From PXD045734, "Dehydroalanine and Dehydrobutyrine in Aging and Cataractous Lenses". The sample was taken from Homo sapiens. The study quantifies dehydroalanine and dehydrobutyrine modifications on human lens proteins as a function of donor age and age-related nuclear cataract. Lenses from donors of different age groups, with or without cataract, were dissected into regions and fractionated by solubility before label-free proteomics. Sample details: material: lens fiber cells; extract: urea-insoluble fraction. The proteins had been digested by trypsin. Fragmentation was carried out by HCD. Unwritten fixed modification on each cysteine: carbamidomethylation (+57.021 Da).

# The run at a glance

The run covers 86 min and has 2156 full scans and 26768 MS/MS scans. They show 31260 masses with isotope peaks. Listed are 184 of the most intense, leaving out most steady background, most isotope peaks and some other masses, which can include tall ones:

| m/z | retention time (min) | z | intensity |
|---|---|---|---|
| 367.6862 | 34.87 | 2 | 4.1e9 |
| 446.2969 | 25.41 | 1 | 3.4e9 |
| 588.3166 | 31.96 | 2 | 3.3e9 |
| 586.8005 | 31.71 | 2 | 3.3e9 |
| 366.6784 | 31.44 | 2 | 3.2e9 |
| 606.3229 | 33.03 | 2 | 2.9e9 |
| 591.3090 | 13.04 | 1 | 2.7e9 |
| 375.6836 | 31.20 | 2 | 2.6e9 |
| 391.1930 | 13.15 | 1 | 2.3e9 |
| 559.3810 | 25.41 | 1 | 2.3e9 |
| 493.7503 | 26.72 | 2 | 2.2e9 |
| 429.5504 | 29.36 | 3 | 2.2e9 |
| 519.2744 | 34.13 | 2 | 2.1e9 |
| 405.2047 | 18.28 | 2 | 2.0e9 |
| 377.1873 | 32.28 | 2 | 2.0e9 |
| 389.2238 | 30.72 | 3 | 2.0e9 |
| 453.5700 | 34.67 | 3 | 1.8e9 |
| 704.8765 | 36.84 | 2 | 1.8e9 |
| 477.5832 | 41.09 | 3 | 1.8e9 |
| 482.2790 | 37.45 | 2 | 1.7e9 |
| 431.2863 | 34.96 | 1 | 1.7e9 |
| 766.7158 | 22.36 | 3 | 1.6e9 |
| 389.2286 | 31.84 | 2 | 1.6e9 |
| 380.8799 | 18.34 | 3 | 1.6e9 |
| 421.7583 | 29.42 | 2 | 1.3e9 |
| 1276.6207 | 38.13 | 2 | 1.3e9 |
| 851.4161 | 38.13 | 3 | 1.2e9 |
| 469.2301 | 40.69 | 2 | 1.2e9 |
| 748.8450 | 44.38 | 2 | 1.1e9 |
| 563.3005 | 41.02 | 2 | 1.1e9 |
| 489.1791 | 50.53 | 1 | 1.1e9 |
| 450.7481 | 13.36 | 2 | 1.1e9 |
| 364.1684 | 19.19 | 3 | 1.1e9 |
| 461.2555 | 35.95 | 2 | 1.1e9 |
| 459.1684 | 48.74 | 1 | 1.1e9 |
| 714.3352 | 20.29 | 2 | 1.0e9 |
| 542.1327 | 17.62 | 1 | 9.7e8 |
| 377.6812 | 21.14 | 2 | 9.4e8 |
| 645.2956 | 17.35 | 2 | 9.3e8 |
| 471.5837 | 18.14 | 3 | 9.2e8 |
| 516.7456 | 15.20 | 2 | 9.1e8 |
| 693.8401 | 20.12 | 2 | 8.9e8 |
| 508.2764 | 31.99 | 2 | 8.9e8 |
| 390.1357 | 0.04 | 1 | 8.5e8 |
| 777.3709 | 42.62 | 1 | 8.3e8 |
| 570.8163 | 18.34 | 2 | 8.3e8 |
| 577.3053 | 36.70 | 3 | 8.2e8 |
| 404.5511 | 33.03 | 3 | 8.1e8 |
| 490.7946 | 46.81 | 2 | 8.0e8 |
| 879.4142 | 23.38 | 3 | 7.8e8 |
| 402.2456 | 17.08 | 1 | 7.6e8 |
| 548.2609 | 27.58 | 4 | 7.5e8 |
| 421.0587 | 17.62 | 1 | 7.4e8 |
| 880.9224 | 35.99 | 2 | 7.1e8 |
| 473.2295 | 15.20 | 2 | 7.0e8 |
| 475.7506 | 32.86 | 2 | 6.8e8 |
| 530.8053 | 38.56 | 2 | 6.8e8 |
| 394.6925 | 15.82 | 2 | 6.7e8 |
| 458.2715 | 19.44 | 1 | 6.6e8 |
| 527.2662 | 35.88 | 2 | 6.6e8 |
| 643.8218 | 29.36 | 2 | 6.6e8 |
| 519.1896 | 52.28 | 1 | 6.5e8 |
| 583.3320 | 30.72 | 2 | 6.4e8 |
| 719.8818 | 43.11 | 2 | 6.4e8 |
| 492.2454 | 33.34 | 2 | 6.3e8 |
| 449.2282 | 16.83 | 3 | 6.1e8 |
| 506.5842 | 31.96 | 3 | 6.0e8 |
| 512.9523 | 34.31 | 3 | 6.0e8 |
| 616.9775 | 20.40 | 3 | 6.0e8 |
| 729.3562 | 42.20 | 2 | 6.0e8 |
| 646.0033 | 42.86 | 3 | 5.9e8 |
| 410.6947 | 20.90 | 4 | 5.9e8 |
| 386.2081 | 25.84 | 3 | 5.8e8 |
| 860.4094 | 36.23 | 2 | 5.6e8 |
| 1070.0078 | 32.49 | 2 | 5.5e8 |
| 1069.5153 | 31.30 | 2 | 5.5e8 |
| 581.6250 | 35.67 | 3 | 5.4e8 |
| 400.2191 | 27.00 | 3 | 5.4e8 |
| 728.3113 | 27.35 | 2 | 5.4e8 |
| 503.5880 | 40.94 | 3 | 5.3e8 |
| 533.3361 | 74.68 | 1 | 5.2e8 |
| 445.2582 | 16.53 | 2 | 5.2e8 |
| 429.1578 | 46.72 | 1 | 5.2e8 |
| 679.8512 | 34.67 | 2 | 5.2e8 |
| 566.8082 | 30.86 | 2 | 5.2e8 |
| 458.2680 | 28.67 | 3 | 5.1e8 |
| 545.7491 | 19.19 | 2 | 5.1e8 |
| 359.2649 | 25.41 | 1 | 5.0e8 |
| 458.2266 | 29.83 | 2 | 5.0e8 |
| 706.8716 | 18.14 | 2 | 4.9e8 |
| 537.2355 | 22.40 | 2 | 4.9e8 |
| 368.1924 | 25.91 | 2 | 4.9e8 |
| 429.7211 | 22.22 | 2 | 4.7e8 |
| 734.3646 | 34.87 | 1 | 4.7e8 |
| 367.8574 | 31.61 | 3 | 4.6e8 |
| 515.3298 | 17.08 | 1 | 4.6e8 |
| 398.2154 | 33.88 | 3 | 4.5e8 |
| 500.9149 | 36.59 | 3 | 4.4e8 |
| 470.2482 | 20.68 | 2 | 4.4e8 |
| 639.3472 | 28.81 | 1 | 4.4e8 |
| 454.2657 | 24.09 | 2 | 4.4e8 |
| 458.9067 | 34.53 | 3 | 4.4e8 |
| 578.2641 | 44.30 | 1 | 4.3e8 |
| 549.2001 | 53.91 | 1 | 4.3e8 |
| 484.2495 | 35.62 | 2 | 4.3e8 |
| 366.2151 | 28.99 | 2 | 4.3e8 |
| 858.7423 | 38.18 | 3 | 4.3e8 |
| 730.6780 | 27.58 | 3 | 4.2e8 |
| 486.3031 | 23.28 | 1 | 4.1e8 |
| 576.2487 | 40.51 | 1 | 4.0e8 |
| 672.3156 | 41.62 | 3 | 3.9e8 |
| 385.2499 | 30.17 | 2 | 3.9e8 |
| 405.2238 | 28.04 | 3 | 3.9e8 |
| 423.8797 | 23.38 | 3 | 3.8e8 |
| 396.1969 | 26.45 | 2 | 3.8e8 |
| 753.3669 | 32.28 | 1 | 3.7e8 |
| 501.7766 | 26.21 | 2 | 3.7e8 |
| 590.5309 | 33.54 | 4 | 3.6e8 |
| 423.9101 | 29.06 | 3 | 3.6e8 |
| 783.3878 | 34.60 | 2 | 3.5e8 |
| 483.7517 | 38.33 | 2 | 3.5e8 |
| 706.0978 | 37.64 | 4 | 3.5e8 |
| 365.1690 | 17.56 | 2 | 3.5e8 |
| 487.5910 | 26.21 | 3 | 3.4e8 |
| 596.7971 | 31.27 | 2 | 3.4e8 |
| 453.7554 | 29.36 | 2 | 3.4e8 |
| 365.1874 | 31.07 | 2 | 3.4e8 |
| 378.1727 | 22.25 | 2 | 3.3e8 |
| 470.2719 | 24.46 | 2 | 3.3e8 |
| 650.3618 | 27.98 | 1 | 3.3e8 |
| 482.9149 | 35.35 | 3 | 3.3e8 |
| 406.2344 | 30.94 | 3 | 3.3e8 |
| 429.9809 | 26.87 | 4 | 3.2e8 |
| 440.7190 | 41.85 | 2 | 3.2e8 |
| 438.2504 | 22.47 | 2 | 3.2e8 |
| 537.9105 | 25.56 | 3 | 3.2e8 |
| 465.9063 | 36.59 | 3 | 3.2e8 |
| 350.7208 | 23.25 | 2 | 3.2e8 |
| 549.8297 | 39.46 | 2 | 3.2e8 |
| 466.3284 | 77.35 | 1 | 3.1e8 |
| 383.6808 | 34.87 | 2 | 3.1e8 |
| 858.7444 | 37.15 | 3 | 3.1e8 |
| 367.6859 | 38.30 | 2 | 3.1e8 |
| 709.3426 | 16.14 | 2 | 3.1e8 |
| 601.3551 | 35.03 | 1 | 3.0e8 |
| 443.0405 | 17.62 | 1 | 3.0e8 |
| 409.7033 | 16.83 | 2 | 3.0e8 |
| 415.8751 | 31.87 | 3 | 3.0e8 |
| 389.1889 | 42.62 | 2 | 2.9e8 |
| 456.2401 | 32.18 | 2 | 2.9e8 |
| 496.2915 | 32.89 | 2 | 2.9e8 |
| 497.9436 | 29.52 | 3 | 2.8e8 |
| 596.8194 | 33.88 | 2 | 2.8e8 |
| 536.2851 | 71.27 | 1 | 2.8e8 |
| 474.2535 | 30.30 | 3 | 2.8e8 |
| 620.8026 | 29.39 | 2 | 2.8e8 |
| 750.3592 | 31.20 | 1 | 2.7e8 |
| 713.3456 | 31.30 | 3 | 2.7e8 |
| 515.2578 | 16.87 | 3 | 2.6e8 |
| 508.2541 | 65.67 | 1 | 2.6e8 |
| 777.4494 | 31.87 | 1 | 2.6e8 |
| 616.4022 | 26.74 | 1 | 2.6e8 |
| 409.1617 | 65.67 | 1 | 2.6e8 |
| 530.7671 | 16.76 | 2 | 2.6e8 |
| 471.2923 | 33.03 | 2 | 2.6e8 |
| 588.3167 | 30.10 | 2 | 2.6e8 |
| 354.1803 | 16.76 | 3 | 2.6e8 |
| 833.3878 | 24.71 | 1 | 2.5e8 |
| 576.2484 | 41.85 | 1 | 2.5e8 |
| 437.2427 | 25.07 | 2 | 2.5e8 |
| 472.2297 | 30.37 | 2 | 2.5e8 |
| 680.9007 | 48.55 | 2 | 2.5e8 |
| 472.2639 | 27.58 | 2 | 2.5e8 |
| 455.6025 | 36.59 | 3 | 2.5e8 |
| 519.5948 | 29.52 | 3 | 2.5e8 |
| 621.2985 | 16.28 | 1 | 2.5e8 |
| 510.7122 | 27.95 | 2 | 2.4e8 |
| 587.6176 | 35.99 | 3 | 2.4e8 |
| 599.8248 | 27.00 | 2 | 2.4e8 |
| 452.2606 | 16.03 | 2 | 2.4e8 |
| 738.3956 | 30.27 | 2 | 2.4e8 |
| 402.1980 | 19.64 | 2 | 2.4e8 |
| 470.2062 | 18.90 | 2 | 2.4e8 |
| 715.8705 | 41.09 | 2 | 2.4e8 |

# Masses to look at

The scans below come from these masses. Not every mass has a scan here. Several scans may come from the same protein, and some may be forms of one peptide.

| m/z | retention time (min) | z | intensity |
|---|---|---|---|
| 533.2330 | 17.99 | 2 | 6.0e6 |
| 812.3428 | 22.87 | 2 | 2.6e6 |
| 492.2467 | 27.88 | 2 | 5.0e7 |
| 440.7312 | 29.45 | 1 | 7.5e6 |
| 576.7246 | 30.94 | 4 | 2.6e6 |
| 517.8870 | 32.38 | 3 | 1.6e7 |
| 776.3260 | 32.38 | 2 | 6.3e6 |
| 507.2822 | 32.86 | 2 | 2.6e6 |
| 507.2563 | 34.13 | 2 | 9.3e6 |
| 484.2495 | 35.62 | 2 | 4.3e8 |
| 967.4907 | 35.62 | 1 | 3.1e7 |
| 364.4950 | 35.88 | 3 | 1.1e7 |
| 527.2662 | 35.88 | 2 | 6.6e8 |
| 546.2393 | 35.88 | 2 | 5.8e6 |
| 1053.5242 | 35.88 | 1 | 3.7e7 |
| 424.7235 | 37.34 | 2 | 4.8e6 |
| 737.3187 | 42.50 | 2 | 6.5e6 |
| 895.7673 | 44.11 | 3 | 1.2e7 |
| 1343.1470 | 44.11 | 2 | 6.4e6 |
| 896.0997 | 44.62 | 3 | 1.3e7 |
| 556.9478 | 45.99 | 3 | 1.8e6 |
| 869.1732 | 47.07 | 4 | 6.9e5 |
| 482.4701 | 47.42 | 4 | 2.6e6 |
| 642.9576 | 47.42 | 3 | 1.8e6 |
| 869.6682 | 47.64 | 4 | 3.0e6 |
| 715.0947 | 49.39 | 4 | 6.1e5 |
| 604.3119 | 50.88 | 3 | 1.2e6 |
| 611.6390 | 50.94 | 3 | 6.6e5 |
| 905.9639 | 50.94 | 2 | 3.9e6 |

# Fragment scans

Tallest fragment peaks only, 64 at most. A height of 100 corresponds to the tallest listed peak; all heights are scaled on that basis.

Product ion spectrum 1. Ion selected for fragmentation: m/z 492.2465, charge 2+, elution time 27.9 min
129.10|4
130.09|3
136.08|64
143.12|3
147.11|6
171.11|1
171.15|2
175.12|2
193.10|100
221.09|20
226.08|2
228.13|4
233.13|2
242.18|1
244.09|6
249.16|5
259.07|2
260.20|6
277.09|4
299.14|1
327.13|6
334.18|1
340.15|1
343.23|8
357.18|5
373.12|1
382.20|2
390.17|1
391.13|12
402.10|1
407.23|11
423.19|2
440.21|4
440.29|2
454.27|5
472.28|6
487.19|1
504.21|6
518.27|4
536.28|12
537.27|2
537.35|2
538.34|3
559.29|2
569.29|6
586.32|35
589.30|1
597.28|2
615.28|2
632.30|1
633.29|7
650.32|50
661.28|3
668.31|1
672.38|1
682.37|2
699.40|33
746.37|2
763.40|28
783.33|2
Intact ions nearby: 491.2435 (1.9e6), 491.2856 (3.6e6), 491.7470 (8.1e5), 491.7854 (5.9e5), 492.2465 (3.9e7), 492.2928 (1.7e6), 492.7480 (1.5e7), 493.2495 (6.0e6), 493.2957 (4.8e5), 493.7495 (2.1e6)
Putative peptide: GYINEM(ox)LK, firm, 99%
From: Lactase-like protein (LCTL, Q6UWM7)
Identified fragments:
129.10	y1-H2O
130.09	y1-NH3
136.08	imm(Y)
147.11	y1
193.10	a2
221.09	b2
226.08	int. NE-H2O
228.13	int. IN
242.18	y2-H2O
244.09	int. NE
259.07	int. EM(ox)-H2O
260.20	y2
277.09	int. EM(ox)
334.18	b3
343.23	y3-CH4SO
357.18	int. INE
373.12	int. NEM(ox)-H2O
382.20	y6++
390.17	int. EM(ox)L
391.13	int. NEM(ox)
407.23	y3
472.28	y4-CH4SO
504.21	int. INEM(ox)
518.27	y4-H2O
536.28	y4
586.32	y5-CH4SO
632.30	y5-H2O
633.29	y5-NH3
650.32	y5
699.40	y6-CH4SO
746.37	y6-NH3
763.40	y6

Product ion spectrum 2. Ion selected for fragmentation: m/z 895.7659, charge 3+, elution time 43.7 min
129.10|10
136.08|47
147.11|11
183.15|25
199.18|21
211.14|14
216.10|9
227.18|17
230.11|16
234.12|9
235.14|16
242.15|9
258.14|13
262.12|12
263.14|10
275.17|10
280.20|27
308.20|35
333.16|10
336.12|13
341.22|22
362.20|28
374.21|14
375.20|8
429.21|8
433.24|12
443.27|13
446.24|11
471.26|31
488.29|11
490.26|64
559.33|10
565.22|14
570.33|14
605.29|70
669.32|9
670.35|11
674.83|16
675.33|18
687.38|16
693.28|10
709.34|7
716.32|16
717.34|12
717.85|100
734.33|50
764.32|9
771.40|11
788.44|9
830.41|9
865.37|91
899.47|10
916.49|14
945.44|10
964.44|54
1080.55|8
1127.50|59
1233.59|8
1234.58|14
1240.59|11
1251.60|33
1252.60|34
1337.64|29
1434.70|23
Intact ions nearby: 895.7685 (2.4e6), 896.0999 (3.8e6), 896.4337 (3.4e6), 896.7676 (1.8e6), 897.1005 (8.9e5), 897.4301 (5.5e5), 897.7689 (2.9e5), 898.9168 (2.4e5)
Putative peptide: LLNFAQTQYGDPPIYVMEN(deam)GASQK, firm, 99%
From: Lactase-like protein (LCTL, Q6UWM7)
Identified fragments:
129.10	y1-H2O
136.08	imm(Y)
147.11	y1
183.15	int. PI-CO
199.18	a2
211.14	int. PI
216.10	int. SQ
227.18	b2
230.11	int. QT
234.12	int. NF-CO
235.14	int. YV-CO
258.14	y2-NH3
262.12	int. NF
263.14	int. YV
275.17	y2
308.20	int. PPI
333.16	int. NFA
336.12	int. YGD
341.22	b3
362.20	y3
374.21	int. PIY
375.20	int. LNF
429.21	int. AQTQ
433.24	y4
446.24	int. LNFA
471.26	b4-NH3
488.29	b4
490.26	y5
570.33	int. PPIYV
605.29	y6
669.32	y12++
670.35	b6-NH3
687.38	b6
709.34	y13-NH3++
716.32	y7-H2O
717.85	y13++
734.33	y7
771.40	b7-NH3
788.44	b7
865.37	y8
899.47	b8-NH3
916.49	b8
964.44	y9
1127.50	y10
1233.59	b11-H2O
1234.58	b11-NH3
1240.59	y11
1251.60	b11
1252.60	b11 iso1
1337.64	y12
1434.70	y13

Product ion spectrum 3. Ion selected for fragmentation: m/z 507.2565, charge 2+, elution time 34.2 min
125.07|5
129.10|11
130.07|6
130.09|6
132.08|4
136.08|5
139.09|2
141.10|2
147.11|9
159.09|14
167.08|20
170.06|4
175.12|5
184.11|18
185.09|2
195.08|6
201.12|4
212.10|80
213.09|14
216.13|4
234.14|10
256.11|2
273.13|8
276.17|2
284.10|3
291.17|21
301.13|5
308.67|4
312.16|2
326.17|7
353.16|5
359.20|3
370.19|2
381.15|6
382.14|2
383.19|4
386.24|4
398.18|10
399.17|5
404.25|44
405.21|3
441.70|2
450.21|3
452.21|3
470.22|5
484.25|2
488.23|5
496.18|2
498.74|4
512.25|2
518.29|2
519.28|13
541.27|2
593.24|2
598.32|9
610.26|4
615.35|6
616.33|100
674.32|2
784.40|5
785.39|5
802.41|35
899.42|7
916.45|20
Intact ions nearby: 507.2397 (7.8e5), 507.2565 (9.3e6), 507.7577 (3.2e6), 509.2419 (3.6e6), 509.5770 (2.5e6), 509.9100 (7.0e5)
Putative peptide: PNWPDLGSK, firm, 99%
From: Lactase-like protein (LCTL, Q6UWM7)
Identified fragments:
129.10	y1-H2O
130.09	y1-NH3
147.11	y1
159.09	imm(W)
184.11	a2
185.09	int. PD-CO
195.08	b2-NH3
212.10	b2
213.09	int. PD
216.13	y2-H2O
234.14	y2
273.13	int. NW-CO
291.17	y3
301.13	int. NW
308.67	y6++
326.17	int. PDL
370.19	a3
381.15	b3-NH3
383.19	int. PDLG
386.24	y4-H2O
398.18	b3
399.17	int. WPD
404.25	y4
450.21	y8-NH3++
470.22	int. PDLGS
498.74	precursor-NH3++
512.25	int. WPDL
519.28	y5
593.24	b5-NH3
598.32	y6-H2O
610.26	b5
616.33	y6
784.40	y7-H2O
785.39	y7-NH3
802.41	y7
899.42	y8-NH3
916.45	y8

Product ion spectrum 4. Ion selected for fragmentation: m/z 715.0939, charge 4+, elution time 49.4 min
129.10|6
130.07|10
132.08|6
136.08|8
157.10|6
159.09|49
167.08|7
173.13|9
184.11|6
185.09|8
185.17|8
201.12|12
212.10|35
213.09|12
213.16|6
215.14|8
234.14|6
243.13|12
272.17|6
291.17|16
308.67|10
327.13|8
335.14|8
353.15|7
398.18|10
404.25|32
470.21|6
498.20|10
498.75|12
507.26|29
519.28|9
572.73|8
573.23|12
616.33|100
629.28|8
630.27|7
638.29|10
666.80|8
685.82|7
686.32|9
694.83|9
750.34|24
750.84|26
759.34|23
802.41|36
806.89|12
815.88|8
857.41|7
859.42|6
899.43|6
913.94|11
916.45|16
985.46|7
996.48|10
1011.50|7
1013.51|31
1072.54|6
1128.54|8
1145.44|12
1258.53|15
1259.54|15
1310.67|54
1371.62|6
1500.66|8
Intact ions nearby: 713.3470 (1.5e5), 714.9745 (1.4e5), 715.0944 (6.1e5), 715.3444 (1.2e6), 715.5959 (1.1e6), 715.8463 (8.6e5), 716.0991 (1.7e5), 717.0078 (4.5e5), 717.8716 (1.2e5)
Relative to scan 3, the neutral mass is about 1843.85 Da heavier. The peaks in common include scan 3's y2, y3, y4, y5, y6, y6++, y7 and y8.
Putative peptide: QGPSYQN(deam)DRDLIELVDPNWPDLGSK, tentative, 55% / QGPSYQ(deam)NDRDLIELVDPNWPDLGSK, speculative, 35%
These differ only in where the modification sits.
From: Lactase-like protein (LCTL, Q6UWM7)
Identified fragments, assuming the first:
129.10	y1-H2O
136.08	imm(Y)
157.10	int. PS-CO
159.09	imm(W)
167.08	int. PS-H2O
184.11	int. PN-CO
185.09	int. PS
185.17	int. LV-CO
212.10	int. PN
213.09	int. DP
213.16	int. LV
215.14	int. IE-CO
234.14	y2
243.13	int. IE
291.17	y3
308.67	y6++
327.13	int. DPN
353.15	b4-NH3
398.18	int. PNW
404.25	y4
498.75	y9-NH3++
507.26	y9++
519.28	y5
572.73	b10-H2O++
573.23	b10-NH3++
616.33	y6
629.28	b11-H2O++
638.29	b11++
685.82	b12-H2O++
686.32	b12-NH3++
694.83	b12++
750.34	b13-H2O++
750.84	b13-NH3++
759.34	b13++
802.41	y7
806.89	b14-H2O++
815.88	b14++
899.43	y8-NH3
913.94	b16-H2O++
916.45	y8
996.48	y9-NH3
1013.51	y9
1128.54	y10
1145.44	b10-NH3
1258.53	b11-NH3
1259.54	b11-NH3 iso1
1371.62	b12-NH3
1500.66	b13-NH3

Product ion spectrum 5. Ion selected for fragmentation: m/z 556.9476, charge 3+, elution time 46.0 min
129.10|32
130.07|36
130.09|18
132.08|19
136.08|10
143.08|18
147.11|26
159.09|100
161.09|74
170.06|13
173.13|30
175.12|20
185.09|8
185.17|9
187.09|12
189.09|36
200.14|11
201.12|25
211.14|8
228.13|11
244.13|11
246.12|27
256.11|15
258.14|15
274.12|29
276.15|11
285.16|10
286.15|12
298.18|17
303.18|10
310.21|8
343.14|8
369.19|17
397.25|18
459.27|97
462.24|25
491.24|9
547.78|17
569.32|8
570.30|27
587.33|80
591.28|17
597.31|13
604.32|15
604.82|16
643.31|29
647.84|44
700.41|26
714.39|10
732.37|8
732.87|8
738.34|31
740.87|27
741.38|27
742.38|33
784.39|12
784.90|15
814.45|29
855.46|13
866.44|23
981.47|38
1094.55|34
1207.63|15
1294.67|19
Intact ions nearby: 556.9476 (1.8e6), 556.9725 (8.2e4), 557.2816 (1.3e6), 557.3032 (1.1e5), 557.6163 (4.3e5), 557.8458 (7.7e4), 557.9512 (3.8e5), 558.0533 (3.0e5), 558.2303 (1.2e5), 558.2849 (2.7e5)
Putative peptide: TSWSLLDKFEWEK, firm, 99%
From: Lactase-like protein (LCTL, Q6UWM7)
Identified fragments:
129.10	y1-H2O
130.09	y1-NH3
147.11	y1
159.09	imm(W)
161.09	a2
173.13	int. SL-CO
189.09	b2
201.12	int. SL
244.13	int. DK
246.12	int. SW-CO
256.11	int. SW-H2O
258.14	y2-H2O
274.12	int. SW
276.15	y2
462.24	y3
491.24	y7++
547.78	y8++
591.28	y4
604.32	y9++
604.82	y9++ iso1
647.84	y10++
732.37	y11-NH3++
732.87	y11-NH3++ iso1
738.34	y5
740.87	y11++
741.38	y11++ iso1
784.39	y12++
784.90	y12++ iso1
866.44	y6
981.47	y7
1094.55	y8
1207.63	y9
1294.67	y10

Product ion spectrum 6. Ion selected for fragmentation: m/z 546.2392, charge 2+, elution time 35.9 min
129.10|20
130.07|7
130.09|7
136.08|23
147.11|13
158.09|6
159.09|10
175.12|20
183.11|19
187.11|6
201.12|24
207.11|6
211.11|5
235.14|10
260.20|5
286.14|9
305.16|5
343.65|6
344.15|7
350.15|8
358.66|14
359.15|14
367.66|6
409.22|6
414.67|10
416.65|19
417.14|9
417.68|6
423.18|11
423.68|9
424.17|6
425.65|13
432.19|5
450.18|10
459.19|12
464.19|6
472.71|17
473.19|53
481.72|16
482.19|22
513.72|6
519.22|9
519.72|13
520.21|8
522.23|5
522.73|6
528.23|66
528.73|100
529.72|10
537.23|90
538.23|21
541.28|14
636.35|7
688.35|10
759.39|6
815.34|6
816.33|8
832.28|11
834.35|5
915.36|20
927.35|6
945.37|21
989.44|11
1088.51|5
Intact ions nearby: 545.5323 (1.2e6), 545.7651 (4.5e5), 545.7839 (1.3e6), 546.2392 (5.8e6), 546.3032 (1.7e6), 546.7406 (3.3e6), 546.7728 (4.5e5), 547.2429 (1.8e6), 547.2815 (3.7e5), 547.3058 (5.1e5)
Putative peptide: EVESWYLK with a calcium ion in place of two protons (+37.947 Da) (unlocalised), good, 90%
From: Lactase-like protein (LCTL, Q6UWM7)
Identified fragments:
129.10	y1-H2O
130.09	y1-NH3
136.08	imm(Y)
147.11	y1
159.09	imm(W)
201.12	a2
211.11	b2-H2O
260.20	y2
423.18	y6-H2O++
423.68	y6-NH3++
432.19	y6++
472.71	y7-H2O++
481.72	y7++
537.23	precursor-H2O++
832.28	b6
927.35	b7-H2O
945.37	b7

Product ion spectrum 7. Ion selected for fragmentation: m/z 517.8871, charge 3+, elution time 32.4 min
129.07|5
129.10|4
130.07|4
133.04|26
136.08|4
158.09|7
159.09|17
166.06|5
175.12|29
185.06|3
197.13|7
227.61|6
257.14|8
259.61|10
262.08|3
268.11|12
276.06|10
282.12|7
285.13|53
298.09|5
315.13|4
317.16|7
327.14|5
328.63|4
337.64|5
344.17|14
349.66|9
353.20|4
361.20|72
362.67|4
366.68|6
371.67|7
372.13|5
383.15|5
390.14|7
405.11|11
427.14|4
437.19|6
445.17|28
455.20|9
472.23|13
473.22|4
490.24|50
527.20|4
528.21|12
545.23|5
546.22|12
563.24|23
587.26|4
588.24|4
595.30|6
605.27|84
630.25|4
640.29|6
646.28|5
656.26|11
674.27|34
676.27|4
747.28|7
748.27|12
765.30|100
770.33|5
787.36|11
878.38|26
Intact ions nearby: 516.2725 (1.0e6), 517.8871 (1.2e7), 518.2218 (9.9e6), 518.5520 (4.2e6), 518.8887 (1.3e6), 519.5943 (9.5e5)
Putative peptide: FHCTQLCDEWR, firm, 99%
From: Lactase-like protein (LCTL, Q6UWM7)
Identified fragments:
133.04	imm(C(cam))
158.09	y1-NH3
159.09	imm(W)
175.12	y1
257.14	a2
262.08	int. CT
276.06	int. CD
285.13	b2
328.63	b5-H2O++
337.64	b5++
344.17	y2-NH3
361.20	y2
372.13	int. CTQ-H2O
383.15	y5++
390.14	int. CTQ
405.11	int. CDE
445.17	b3
472.23	y3-H2O
490.24	y3
527.20	int. HCTQ
528.21	b4-H2O
546.22	b4
587.26	y4-H2O
588.24	y4-NH3
605.27	y4
646.28	a5
656.26	b5-H2O
674.27	b5
747.28	y5-H2O
748.27	y5-NH3
765.30	y5
770.33	b6-NH3
787.36	b6
878.38	y6

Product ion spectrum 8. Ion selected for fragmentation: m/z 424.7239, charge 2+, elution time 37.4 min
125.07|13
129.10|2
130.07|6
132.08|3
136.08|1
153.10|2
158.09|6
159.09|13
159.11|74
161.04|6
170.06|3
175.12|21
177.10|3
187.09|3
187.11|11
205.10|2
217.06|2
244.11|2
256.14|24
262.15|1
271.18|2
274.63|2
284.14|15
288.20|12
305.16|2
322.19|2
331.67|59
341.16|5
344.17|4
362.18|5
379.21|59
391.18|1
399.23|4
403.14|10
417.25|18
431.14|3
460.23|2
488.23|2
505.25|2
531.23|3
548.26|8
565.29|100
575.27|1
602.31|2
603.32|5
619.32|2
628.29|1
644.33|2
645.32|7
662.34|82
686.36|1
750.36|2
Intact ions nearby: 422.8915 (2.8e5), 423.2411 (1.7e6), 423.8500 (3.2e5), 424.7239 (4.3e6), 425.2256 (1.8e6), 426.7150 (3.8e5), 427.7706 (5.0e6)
Putative peptide: SVPWGFR, firm, 99%
From: Lactase-like protein (LCTL, Q6UWM7)
Identified fragments:
158.09	y1-NH3
159.09	imm(W)
159.11	a2
175.12	y1
177.10	int. GF-CO
187.11	b2
205.10	int. GF
244.11	int. WG
256.14	int. PW-CO
274.63	y4-NH3++
284.14	int. PW
305.16	y2-NH3
322.19	y2
331.67	y5++
341.16	int. PWG
362.18	y3-NH3
379.21	y3
391.18	int. WGF
488.23	int. PWGF
548.26	y4-NH3
565.29	y4
645.32	y5-NH3
662.34	y5

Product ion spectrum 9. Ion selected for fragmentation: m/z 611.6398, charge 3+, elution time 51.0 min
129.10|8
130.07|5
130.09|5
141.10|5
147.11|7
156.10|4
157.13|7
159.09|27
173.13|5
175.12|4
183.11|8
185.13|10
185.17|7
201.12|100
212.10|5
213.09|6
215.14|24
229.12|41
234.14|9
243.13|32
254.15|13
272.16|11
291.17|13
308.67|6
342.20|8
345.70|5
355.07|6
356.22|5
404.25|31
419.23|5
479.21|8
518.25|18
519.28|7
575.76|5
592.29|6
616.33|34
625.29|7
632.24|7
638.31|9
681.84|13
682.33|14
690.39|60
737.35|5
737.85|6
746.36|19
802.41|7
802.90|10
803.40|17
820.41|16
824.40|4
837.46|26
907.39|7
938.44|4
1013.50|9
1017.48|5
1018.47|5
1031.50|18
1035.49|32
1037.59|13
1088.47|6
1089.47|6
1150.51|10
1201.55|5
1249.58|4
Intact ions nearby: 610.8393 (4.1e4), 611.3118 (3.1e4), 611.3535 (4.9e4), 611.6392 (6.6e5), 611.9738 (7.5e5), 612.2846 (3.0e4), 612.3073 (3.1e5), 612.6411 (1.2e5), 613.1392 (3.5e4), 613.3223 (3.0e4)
Putative peptide: unidentified

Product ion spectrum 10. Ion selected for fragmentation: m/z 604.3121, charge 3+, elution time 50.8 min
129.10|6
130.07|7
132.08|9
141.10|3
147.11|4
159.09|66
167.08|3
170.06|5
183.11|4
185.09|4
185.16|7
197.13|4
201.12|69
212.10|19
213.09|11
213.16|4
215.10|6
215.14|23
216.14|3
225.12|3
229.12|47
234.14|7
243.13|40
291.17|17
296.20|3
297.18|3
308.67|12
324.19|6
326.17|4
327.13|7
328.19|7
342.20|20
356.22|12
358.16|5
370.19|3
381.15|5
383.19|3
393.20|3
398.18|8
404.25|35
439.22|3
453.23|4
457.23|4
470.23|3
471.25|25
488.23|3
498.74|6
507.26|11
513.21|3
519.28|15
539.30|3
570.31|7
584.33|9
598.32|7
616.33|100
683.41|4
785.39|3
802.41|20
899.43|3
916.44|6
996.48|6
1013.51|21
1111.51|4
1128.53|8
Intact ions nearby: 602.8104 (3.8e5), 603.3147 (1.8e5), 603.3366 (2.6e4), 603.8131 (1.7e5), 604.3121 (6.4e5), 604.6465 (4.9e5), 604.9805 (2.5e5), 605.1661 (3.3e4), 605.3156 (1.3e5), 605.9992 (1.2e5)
Relative to scan 3, the neutral mass is about 797.42 Da heavier. The peaks in common include scan 3's y2, y3, y4, y5, y6, y6++, y7 and y8.
Putative peptide: DLIELVDPNWPDLGSK, firm, 99%
From: Lactase-like protein (LCTL, Q6UWM7)
Identified fragments:
129.10	y1-H2O
147.11	y1
159.09	imm(W)
185.09	int. DP-CO
185.16	int. LV-CO
201.12	a2
212.10	int. PN
213.09	int. DP
213.16	int. LV
215.10	int. VD
215.14	int. IE-CO
225.12	int. IE-H2O
229.12	b2
234.14	y2
243.13	int. IE
291.17	y3
308.67	y6++
324.19	b3-H2O
326.17	int. PDL
327.13	int. DPN
328.19	int. LVD
342.20	b3
356.22	int. LIE
383.19	int. PDLG
398.18	int. PNW
404.25	y4
453.23	b4-H2O
457.23	int. ELVD
470.23	int. PDLGS
471.25	b4
498.74	y9-NH3++
507.26	y9++
513.21	int. DPNW
519.28	y5
584.33	b5
598.32	y6-H2O
616.33	y6
802.41	y7
899.43	y8-NH3
916.44	y8
996.48	y9-NH3
1013.51	y9
1111.51	y10-NH3
1128.53	y10

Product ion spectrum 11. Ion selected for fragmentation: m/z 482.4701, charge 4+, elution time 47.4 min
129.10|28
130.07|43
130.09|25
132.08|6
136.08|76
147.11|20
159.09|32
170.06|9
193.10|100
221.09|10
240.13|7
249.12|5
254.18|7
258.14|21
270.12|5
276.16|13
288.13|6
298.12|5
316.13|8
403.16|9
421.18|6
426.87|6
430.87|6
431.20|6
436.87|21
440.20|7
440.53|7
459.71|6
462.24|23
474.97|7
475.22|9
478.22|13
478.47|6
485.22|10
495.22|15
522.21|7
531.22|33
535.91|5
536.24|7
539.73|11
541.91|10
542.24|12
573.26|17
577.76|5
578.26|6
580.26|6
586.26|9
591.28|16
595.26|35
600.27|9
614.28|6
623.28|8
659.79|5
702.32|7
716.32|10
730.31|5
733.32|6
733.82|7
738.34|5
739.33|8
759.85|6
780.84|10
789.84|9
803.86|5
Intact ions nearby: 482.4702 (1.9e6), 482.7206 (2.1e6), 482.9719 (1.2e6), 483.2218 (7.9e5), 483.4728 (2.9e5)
Relative to scan 5, this peptide measures about 258.03 Da heavier. The peaks in common include that scan's y1, y2, y3, y4 and y5.
Putative peptide: GYTSWSLLDKFEWEK and a calcium ion in place of two protons (+37.947 Da), position not fixed by the fragments, good, 90%
From: Lactase-like protein (LCTL, Q6UWM7)
Identified fragments:
129.10	y1-H2O
130.09	y1-NH3
136.08	imm(Y)
147.11	y1
159.09	imm(W)
193.10	a2
221.09	b2
258.14	y2-H2O
276.16	y2
288.13	int. EW-CO
298.12	int. EW-H2O
316.13	int. EW
462.24	y3
478.22	precursor-NH3++++
478.47	precursor-NH3++++ iso1
535.91	y12+++
536.24	y12+++ iso1
573.26	y4-H2O
586.26	b10-H2O++
591.28	y4
595.26	b10++
659.79	b11-H2O++
733.32	b12++
733.82	b12++ iso1
738.34	y5
759.85	y11++

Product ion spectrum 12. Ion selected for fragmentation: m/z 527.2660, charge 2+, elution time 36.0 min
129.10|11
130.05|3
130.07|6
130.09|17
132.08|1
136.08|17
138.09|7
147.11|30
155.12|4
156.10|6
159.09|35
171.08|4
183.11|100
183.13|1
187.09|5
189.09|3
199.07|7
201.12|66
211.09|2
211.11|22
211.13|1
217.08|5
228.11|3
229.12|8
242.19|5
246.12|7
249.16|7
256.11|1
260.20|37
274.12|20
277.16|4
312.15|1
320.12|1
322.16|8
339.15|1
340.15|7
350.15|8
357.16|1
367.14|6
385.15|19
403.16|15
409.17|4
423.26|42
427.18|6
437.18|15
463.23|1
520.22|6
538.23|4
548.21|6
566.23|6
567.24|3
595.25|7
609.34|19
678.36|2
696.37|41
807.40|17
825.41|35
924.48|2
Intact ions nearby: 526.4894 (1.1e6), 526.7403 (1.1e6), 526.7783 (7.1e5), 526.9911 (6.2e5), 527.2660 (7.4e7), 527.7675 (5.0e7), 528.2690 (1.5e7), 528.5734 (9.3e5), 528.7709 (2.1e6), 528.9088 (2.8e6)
Putative peptide: EVESWYLK, firm, 99%
From: Lactase-like protein (LCTL, Q6UWM7)
Identified fragments:
129.10	y1-H2O
130.09	y1-NH3
136.08	imm(Y)
147.11	y1
159.09	imm(W)
189.09	int. ES-CO
199.07	int. ES-H2O
201.12	a2
211.11	b2-H2O
217.08	int. ES
229.12	b2
242.19	y2-H2O
246.12	int. SW-CO
249.16	int. YL-CO
256.11	int. SW-H2O
260.20	y2
274.12	int. SW
277.16	int. YL
322.16	int. WY-CO
340.15	b3-H2O
350.15	int. WY
385.15	int. ESW-H2O
403.16	int. ESW
423.26	y3
427.18	b4-H2O
437.18	int. SWY
463.23	int. WYL
566.23	int. ESWY
609.34	y4
678.36	y5-H2O
696.37	y5
807.40	y6-H2O
825.41	y6
924.48	y7

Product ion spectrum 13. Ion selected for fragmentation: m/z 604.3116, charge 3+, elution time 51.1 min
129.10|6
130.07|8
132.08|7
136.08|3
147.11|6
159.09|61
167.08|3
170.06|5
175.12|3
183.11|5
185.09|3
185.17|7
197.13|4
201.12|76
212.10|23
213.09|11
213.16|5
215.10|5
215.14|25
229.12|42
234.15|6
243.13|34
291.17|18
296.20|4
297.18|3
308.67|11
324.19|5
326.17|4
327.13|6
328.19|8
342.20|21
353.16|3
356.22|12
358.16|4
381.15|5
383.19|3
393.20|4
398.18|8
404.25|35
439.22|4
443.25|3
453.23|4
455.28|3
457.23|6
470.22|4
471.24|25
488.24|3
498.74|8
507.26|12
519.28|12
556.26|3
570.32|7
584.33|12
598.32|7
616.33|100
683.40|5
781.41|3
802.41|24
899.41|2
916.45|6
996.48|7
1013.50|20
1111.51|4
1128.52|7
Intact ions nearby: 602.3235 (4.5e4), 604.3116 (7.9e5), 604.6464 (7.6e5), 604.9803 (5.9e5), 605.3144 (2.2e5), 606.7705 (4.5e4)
The same precursor as scan 10 and at about the same time. Recurring here: that scan's y5, y6, y6++, y7, y8, y9, y9++ and y10.
Putative peptide: DLIELVDPNWPDLGSK, firm, 99%
From: Lactase-like protein (LCTL, Q6UWM7)
Identified fragments:
129.10	y1-H2O
147.11	y1
159.09	imm(W)
185.09	int. DP-CO
185.17	int. LV-CO
201.12	a2
212.10	int. PN
213.09	int. DP
213.16	int. LV
215.10	int. VD
215.14	int. IE-CO
229.12	b2
234.15	y2
243.13	int. IE
291.17	y3
308.67	y6++
324.19	b3-H2O
326.17	int. PDL
327.13	int. DPN
328.19	int. LVD
342.20	b3
356.22	int. LIE
383.19	int. PDLG
393.20	y7-NH3++
398.18	int. PNW
404.25	y4
443.25	a4
453.23	b4-H2O
455.28	int. IELV
457.23	int. ELVD
470.22	int. PDLGS
471.24	b4
498.74	y9-NH3++
507.26	y9++
519.28	y5
556.26	y10-NH3++
584.33	b5
616.33	y6
683.40	b6
802.41	y7
916.45	y8
996.48	y9-NH3
1013.50	y9
1111.51	y10-NH3
1128.52	y10

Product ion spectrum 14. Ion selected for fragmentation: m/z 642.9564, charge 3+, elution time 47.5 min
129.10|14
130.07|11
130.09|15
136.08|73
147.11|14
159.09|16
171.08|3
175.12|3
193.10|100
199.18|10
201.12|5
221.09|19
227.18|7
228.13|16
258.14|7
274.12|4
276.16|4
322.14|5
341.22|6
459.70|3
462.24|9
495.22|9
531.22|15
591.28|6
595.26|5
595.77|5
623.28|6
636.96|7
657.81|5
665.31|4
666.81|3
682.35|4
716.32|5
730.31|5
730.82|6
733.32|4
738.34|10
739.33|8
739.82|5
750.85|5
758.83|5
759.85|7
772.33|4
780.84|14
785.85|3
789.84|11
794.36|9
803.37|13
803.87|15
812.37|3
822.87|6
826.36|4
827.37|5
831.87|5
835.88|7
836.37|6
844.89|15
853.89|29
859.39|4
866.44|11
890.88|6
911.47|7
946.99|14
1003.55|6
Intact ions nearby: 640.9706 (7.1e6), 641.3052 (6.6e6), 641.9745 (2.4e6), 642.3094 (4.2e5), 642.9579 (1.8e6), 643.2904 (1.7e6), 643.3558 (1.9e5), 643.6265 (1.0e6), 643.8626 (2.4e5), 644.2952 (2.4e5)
The same neutral mass as scan 11, at another charge and at about the same time. Shared peaks include that scan's b10++, b12++, y1, y2, y3, y4, y5 and y11++.
Putative peptide: GYTSWSLLDKFEWEK, carrying a calcium ion in place of two protons (+37.947 Da) at an undetermined site, good, 90%
From: Lactase-like protein (LCTL, Q6UWM7)
Identified fragments:
129.10	y1-H2O
130.07	y2-NH3++
130.09	y1-NH3
136.08	imm(Y)
147.11	y1
159.09	imm(W)
193.10	a2
199.18	int. LL-CO
201.12	int. SL
221.09	b2
227.18	int. LL
258.14	y2-H2O
274.12	int. SW
276.16	y2
322.14	b3
462.24	y3
591.28	y4
595.26	b10++
595.77	b10++ iso1
636.96	precursor-H2O+++
657.81	y10-H2O++
666.81	y10++
733.32	b12++
738.34	y5
750.85	y11-H2O++
759.85	y11++
794.36	y12-H2O++
803.37	y12++
803.87	y12++ iso1
826.36	b13++
844.89	y13-H2O++
853.89	y13++
866.44	y6
890.88	b14++

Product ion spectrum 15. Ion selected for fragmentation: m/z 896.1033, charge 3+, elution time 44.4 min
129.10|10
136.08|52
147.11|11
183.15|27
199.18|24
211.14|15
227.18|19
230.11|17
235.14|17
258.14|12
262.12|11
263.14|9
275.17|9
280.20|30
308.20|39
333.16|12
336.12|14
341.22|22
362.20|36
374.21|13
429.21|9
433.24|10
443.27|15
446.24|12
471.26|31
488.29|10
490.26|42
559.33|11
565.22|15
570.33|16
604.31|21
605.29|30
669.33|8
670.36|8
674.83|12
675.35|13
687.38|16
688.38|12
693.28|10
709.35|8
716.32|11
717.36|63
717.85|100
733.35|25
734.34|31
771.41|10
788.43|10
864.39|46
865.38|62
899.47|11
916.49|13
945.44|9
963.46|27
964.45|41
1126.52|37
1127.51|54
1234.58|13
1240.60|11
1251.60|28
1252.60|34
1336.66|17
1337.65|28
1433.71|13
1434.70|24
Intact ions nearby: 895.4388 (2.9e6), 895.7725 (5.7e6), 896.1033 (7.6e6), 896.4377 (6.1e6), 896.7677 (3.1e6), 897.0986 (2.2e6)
Putative peptide: LLNFAQTQYGDPPIYVMEN(deam)GASQK at M+1, fair, 80% / LLNFAQTQYGDPPIYVMENGASQK at M+2, speculative, 5%
The extra dalton could be deamidation or an isotope peak.
From: Lactase-like protein (LCTL, Q6UWM7)
Identified fragments, assuming the first:
129.10	y1-H2O
136.08	imm(Y)
147.11	y1
183.15	int. PI-CO
199.18	a2
211.14	int. PI
227.18	b2
230.11	int. QT
235.14	int. YV-CO
258.14	y2-NH3
262.12	int. NF
263.14	int. YV
275.17	y2
308.20	int. PPI
333.16	int. NFA
336.12	int. YGD
341.22	b3
362.20	y3
374.21	int. PIY
429.21	int. AQTQ
433.24	y4
446.24	int. LNFA
471.26	b4-NH3
488.29	b4
490.26	y5
559.33	b5
570.33	int. PPIYV
605.29	y6
669.33	y12++
670.36	b6-NH3
687.38	b6
709.35	y13-NH3++
716.32	y7-H2O
717.85	y13++
734.34	y7
771.41	b7-NH3
788.43	b7
865.38	y8
899.47	b8-NH3
916.49	b8
964.45	y9
1127.51	y10
1234.58	b11-NH3
1240.60	y11
1251.60	b11
1252.60	b11 iso1
1337.65	y12
1434.70	y13

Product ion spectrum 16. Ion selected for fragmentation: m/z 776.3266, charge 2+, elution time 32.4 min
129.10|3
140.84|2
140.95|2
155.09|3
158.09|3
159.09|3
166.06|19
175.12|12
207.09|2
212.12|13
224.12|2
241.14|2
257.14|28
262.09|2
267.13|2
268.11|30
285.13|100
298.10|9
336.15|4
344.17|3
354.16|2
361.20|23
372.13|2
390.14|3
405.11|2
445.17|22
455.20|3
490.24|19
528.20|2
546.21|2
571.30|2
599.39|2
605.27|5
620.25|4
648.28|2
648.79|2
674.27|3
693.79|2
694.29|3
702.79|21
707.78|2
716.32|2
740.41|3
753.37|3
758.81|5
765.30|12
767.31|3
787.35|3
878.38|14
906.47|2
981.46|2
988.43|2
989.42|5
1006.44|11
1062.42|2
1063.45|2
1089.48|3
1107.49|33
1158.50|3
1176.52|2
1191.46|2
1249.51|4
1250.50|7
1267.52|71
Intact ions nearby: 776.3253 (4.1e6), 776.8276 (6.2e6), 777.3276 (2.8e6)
The same neutral mass as scan 7, in a different charge state and at about the same time. The peaks in common include that scan's b5, b6, y1, y2, y3, y4, y5 and y6.
Putative peptide: FHCTQLCDEWR, firm, 99%
From: Lactase-like protein (LCTL, Q6UWM7)
Identified fragments:
158.09	y1-NH3
159.09	imm(W)
175.12	y1
257.14	a2
262.09	int. CT
267.13	b2-H2O
285.13	b2
298.10	int. HC
344.17	y2-NH3
361.20	y2
372.13	int. CTQ-H2O
390.14	int. CTQ
405.11	int. CDE
445.17	b3
490.24	y3
528.20	b4-H2O
546.21	b4
605.27	y4
674.27	b5
693.79	y10-H2O++
694.29	y10-NH3++
702.79	y10++
765.30	y5
787.35	b6
878.38	y6
988.43	y7-H2O
989.42	y7-NH3
1006.44	y7
1062.42	b8
1089.48	y8-H2O
1107.49	y8
1191.46	b9
1249.51	y9-H2O
1250.50	y9-NH3
1267.52	y9

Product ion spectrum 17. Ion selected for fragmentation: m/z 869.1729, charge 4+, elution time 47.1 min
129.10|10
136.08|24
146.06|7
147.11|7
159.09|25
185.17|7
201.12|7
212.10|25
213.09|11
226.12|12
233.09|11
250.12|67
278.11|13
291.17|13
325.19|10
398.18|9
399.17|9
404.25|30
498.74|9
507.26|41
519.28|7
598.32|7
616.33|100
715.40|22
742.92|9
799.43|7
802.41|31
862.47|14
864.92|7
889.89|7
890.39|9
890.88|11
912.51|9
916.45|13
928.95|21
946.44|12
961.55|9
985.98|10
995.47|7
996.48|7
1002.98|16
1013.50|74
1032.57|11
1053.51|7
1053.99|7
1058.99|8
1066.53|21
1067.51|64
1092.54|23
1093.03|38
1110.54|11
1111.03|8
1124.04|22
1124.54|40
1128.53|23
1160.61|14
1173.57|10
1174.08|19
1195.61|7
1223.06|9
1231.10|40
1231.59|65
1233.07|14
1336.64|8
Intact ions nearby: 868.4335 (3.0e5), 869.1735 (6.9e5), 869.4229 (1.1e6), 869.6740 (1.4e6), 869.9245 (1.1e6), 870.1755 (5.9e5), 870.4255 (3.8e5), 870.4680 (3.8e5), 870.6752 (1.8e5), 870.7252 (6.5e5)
Relative to scan 10, this peptide measures about 1662.75 Da heavier. The peaks in common include scan 10's y4, y5, y6, y7, y8, y9, y9++ and y10.
Putative peptide: NYPSRQGPSYQNDRDLIELVDPNWPDLGSK, firm, 99%
From: Lactase-like protein (LCTL, Q6UWM7)
Identified fragments:
129.10	y1-H2O
136.08	imm(Y)
147.11	y1
159.09	imm(W)
212.10	int. PN
213.09	int. DP
250.12	a2
278.11	b2
291.17	y3
398.18	int. PNW
399.17	int. WPD
404.25	y4
498.74	y9-NH3++
507.26	y9++
519.28	y5
598.32	y6-H2O
616.33	y6
802.41	y7
864.92	precursor-NH3++++
889.89	b15++
890.39	b15++ iso1
916.45	y8
946.44	b16++
996.48	y9-NH3
1002.98	b17++
1013.50	y9
1058.99	b18-NH3++
1067.51	b18++
1124.04	b19++
1124.54	b19++ iso1
1128.53	y10
1336.64	b23++

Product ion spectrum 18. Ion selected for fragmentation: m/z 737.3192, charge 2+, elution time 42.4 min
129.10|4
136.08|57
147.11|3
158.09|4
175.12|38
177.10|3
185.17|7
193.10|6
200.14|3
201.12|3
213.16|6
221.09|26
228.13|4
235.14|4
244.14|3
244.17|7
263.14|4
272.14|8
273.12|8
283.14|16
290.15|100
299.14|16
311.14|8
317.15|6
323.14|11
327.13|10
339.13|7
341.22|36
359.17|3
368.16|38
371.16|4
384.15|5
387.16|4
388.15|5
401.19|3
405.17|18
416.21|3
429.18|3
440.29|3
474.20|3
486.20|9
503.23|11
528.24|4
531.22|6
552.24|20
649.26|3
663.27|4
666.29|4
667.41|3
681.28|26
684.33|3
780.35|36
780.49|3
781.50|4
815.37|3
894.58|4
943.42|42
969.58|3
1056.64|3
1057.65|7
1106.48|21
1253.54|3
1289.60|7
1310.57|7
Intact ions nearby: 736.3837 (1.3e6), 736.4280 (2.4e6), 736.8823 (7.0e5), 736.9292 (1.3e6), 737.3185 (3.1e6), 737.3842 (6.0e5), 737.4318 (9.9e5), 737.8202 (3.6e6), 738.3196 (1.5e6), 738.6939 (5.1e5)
Putative peptide: YGFYYVEFN(deam)DR, firm, 99%
From: Lactase-like protein (LCTL, Q6UWM7)
Identified fragments:
136.08	imm(Y)
158.09	y1-NH3
175.12	y1
193.10	a2
221.09	b2
235.14	int. YV-CO
263.14	int. YV
272.14	y2-H2O
273.12	y2-NH3
283.14	int. FY-CO
290.15	y2
299.14	int. YY-CO
311.14	int. FY
327.13	int. YY
368.16	b3
387.16	y3-H2O
388.15	y3-NH3
405.17	y3
474.20	int. FYY
503.23	a4
531.22	b4
552.24	y4
663.27	y5-H2O
681.28	y5
780.35	y6
943.42	y7
1106.48	y8
1253.54	y9
1310.57	y10

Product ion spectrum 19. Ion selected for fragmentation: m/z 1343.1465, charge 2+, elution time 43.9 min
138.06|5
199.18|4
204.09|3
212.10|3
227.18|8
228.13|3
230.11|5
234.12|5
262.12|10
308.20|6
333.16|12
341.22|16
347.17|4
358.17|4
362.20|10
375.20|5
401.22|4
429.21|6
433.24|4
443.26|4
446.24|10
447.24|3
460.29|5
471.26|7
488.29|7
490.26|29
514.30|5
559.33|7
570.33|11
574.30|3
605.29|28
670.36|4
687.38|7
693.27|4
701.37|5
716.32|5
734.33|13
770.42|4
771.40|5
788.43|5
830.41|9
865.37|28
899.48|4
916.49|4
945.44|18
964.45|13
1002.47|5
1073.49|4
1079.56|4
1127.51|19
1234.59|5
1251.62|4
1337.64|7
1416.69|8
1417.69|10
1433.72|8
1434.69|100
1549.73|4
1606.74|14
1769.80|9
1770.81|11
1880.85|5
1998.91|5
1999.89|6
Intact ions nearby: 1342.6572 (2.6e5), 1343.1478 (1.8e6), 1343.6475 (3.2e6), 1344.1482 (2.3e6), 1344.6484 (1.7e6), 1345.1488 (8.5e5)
The same neutral mass as scan 2, in a different charge state and at about the same time. Shared peaks include that scan's y5, y6, y7, y8, y9, y10, y12 and y13.
Putative peptide: LLNFAQTQYGDPPIYVMEN(deam)GASQK, firm, 99%
From: Lactase-like protein (LCTL, Q6UWM7)
Identified fragments:
199.18	a2
212.10	int. QT-H2O
227.18	b2
228.13	int. LN
230.11	int. QT
234.12	int. NF-CO
262.12	int. NF
308.20	int. PPI
333.16	int. NFA
341.22	b3
347.17	int. FAQ
358.17	int. QTQ
362.20	y3
375.20	int. LNF
433.24	y4
446.24	int. LNFA
460.29	a4
471.26	b4-NH3
488.29	b4
490.26	y5
559.33	b5
570.33	int. PPIYV
605.29	y6
670.36	b6-NH3
687.38	b6
701.37	int. PPIYVM
716.32	y7-H2O
734.33	y7
770.42	b7-H2O
771.40	b7-NH3
788.43	b7
865.37	y8
916.49	b8
964.45	y9
1079.56	b9
1127.51	y10
1337.64	y12
1416.69	y13-H2O
1417.69	y13-H2O iso1
1434.69	y13
1549.73	y14
1606.74	y15
1769.80	y16
1770.81	y16 iso1
1880.85	y17-NH3
1998.91	y18

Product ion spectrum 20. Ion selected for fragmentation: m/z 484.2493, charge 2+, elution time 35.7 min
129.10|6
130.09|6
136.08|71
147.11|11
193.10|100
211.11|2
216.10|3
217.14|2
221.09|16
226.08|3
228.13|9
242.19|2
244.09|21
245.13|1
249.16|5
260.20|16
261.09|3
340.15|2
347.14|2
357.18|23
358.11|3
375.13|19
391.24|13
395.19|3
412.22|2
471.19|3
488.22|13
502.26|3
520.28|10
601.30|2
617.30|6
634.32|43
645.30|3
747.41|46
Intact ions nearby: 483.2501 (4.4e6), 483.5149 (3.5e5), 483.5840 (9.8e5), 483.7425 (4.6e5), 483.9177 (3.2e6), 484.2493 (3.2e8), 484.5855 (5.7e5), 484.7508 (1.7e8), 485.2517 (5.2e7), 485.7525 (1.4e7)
Against scan 1, this peptide measures about 15.99 Da lighter. Recurring here: that scan's b2, y1 and y2. Moved by the same mass: scan 1's y3 to 391.24, y4 to 520.28, y5 to 634.32, y6 to 747.41.
Putative peptide: GYINEMLK, firm, 99%
From: Lactase-like protein (LCTL, Q6UWM7)
Identified fragments:
129.10	y1-H2O
130.09	y1-NH3
136.08	imm(Y)
147.11	y1
193.10	a2
216.10	int. NE-CO
217.14	int. ML-CO
221.09	b2
226.08	int. NE-H2O
228.13	int. IN
242.19	y2-H2O
244.09	int. NE
245.13	int. ML
260.20	y2
261.09	int. EM
357.18	int. INE
375.13	int. NEM
391.24	y3
488.22	int. INEM
502.26	y4-H2O
520.28	y4
617.30	y5-NH3
634.32	y5
747.41	y6

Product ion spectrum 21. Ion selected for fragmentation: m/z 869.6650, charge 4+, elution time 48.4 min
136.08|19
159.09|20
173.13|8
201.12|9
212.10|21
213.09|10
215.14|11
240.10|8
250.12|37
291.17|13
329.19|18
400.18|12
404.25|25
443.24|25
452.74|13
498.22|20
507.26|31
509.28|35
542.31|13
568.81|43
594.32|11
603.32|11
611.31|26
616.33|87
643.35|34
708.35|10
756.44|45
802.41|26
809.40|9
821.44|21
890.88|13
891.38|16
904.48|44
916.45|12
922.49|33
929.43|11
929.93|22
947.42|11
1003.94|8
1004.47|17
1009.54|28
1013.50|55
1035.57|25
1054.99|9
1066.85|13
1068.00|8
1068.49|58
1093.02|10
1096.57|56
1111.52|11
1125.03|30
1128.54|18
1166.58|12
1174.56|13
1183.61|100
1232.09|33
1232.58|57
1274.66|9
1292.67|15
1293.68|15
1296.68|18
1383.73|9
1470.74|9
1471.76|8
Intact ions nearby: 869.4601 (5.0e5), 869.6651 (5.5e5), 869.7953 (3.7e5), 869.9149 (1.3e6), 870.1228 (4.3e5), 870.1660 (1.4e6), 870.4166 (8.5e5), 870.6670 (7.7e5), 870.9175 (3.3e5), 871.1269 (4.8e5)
Putative peptide: N(deam)YPSRQGPSYQNDRDLIELVDPNWPDLGSK at M+1, tentative, 45% / NYPSRQGPSYQN(deam)DRDLIELVDPNWPDLGSK at M+1, speculative, 25% / NYPSRQGPSYQ(deam)NDRDLIELVDPNWPDLGSK at M+1, speculative, 10% / NYPSRQ(deam)GPSYQNDRDLIELVDPNWPDLGSK at M+1, speculative, 5%
From: Lactase-like protein (LCTL, Q6UWM7)
Identified fragments, assuming the first:
136.08	imm(Y)
159.09	imm(W)
291.17	y3
404.25	y4
507.26	y9++
616.33	y6
802.41	y7
916.45	y8
1013.50	y9
1068.00	b18++
1128.54	y10

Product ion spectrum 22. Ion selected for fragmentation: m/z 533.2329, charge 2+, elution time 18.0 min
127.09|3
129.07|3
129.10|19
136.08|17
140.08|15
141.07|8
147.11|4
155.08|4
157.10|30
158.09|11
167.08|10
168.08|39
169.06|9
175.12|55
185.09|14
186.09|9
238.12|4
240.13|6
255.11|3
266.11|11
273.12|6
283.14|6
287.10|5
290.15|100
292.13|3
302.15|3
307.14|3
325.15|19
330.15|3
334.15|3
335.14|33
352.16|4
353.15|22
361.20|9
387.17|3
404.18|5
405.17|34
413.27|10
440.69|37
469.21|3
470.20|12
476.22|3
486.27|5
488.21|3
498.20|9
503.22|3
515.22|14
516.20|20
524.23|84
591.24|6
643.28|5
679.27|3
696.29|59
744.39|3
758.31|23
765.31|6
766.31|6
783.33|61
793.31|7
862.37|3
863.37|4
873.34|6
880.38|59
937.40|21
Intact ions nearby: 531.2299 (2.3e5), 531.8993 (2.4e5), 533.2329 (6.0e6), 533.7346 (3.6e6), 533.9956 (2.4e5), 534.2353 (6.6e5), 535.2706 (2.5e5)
Putative peptide: QGPSYQN(deam)DR, firm, 99%
From: Lactase-like protein (LCTL, Q6UWM7)
Identified fragments:
127.09	int. GP-CO
136.08	imm(Y)
155.08	int. GP
157.10	int. PS-CO
158.09	a2
167.08	int. PS-H2O
168.08	b2-H2O
169.06	b2-NH3
175.12	y1
185.09	int. PS
186.09	b2
266.11	b3-NH3
273.12	y2-NH3
283.14	b3
290.15	y2
292.13	int. YQ
352.16	b4-H2O
353.15	b4-NH3
387.17	y3-H2O
405.17	y3
440.69	y7++
469.21	y8++
476.22	int. PSYQ
515.22	b5-H2O
524.23	precursor-H2O++
591.24	int. PSYQN(deam)
643.28	b6-H2O
679.27	y5-NH3
696.29	y5
758.31	b7-H2O
765.31	y6-H2O
766.31	y6-NH3
783.33	y6
862.37	y7-H2O
873.34	b8-H2O
880.38	y7
937.40	y8

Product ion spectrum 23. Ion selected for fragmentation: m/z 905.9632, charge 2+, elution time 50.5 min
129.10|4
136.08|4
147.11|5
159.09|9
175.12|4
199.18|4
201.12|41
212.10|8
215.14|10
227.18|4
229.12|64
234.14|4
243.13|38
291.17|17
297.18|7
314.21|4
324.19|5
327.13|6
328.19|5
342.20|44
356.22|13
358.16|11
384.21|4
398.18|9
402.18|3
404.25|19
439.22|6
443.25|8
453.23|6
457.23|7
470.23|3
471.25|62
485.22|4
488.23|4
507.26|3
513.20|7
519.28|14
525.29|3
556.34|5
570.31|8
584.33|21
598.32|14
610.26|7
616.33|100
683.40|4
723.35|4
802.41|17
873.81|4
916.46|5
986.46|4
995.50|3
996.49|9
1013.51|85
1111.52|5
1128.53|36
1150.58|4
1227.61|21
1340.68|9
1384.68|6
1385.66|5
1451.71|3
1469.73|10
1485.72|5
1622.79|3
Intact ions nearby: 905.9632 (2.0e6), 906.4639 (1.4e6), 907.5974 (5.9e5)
Same neutral mass as scan 13, in a different charge state. Shared peaks include scan 13's y4, y5, y6, y7, y8, y9, y9++ and y10.
Putative peptide: DLIELVDPNWPDLGSK, firm, 99%
From: Lactase-like protein (LCTL, Q6UWM7)
Identified fragments:
129.10	y1-H2O
147.11	y1
159.09	imm(W)
199.18	int. LI-CO
201.12	a2
212.10	int. PN
215.14	int. IE-CO
227.18	int. LI
229.12	b2
234.14	y2
243.13	int. IE
291.17	y3
314.21	a3
324.19	b3-H2O
327.13	int. DPN
328.19	int. LVD
342.20	b3
356.22	int. LIE
398.18	int. PNW
404.25	y4
443.25	a4
453.23	b4-H2O
457.23	int. ELVD
470.23	int. PDLGS
471.25	b4
507.26	y9++
519.28	y5
556.34	a5
584.33	b5
598.32	y6-H2O
610.26	int. PNWPD
616.33	y6
683.40	b6
723.35	int. PNWPDL
802.41	y7
916.46	y8
995.50	y9-H2O
996.49	y9-NH3
1013.51	y9
1111.52	y10-NH3
1128.53	y10
1227.61	y11
1340.68	y12
1451.71	y13-H2O
1469.73	y13

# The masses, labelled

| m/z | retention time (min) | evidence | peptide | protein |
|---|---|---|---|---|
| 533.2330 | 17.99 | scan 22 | QGPSYQN(deam)DR | LCTL |
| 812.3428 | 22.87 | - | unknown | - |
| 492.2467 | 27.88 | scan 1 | GYINEM(ox)LK | LCTL |
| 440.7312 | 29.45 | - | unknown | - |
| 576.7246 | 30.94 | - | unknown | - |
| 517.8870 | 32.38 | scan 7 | FHCTQLCDEWR | LCTL |
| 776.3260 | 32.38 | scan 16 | FHCTQLCDEWR | LCTL |
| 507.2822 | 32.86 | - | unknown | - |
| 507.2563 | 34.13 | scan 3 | PNWPDLGSK | LCTL |
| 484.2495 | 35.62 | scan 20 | GYINEMLK | LCTL |
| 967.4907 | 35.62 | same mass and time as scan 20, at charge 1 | GYINEMLK | LCTL |
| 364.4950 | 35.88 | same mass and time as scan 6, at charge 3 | EVESWYLK, carrying a calcium ion in place of two protons (+37.947 Da) at an undetermined site | LCTL |
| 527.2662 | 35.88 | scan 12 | EVESWYLK | LCTL |
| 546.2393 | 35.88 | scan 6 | EVESWYLK, carrying a calcium ion in place of two protons (+37.947 Da) at an undetermined site | LCTL |
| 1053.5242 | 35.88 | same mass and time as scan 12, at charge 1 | EVESWYLK | LCTL |
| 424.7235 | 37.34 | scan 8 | SVPWGFR | LCTL |
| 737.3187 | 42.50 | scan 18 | YGFYYVEFN(deam)DR | LCTL |
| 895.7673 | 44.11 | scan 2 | LLNFAQTQYGDPPIYVMEN(deam)GASQK | LCTL |
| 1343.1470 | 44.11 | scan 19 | LLNFAQTQYGDPPIYVMEN(deam)GASQK | LCTL |
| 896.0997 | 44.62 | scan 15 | LLNFAQTQYGDPPIYVMEN(deam)GASQK at M+1 (uncertain) | LCTL |
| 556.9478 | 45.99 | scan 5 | TSWSLLDKFEWEK | LCTL |
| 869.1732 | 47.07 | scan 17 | NYPSRQGPSYQNDRDLIELVDPNWPDLGSK | LCTL |
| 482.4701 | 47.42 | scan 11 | GYTSWSLLDKFEWEK + a calcium ion in place of two protons (+37.947 Da) (site open) | LCTL |
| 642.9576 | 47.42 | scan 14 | GYTSWSLLDKFEWEK with a calcium ion in place of two protons (+37.947 Da) (unlocalised) | LCTL |
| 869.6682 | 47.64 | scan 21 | N(deam)YPSRQGPSYQNDRDLIELVDPNWPDLGSK at M+1 (uncertain) | LCTL |
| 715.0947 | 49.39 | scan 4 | QGPSYQN(deam)DRDLIELVDPNWPDLGSK (site uncertain) | LCTL |
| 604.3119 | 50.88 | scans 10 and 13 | DLIELVDPNWPDLGSK | LCTL |
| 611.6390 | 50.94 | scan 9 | unknown | - |
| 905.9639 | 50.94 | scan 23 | DLIELVDPNWPDLGSK | LCTL |

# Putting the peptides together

- Scans 1, 2, 3, 4, 5, 6, 7, 8, 10, 11, 12, 13, 14, 15, 16, 17, 18, 19, 20, 21, 22 and 23: 13 peptides of Lactase-like protein (LCTL, Q6UWM7). These scans cover residues 353-382, 386-392, 394-428, 434-441, 451-465, 471-481 and 508-515 of its 567 residues.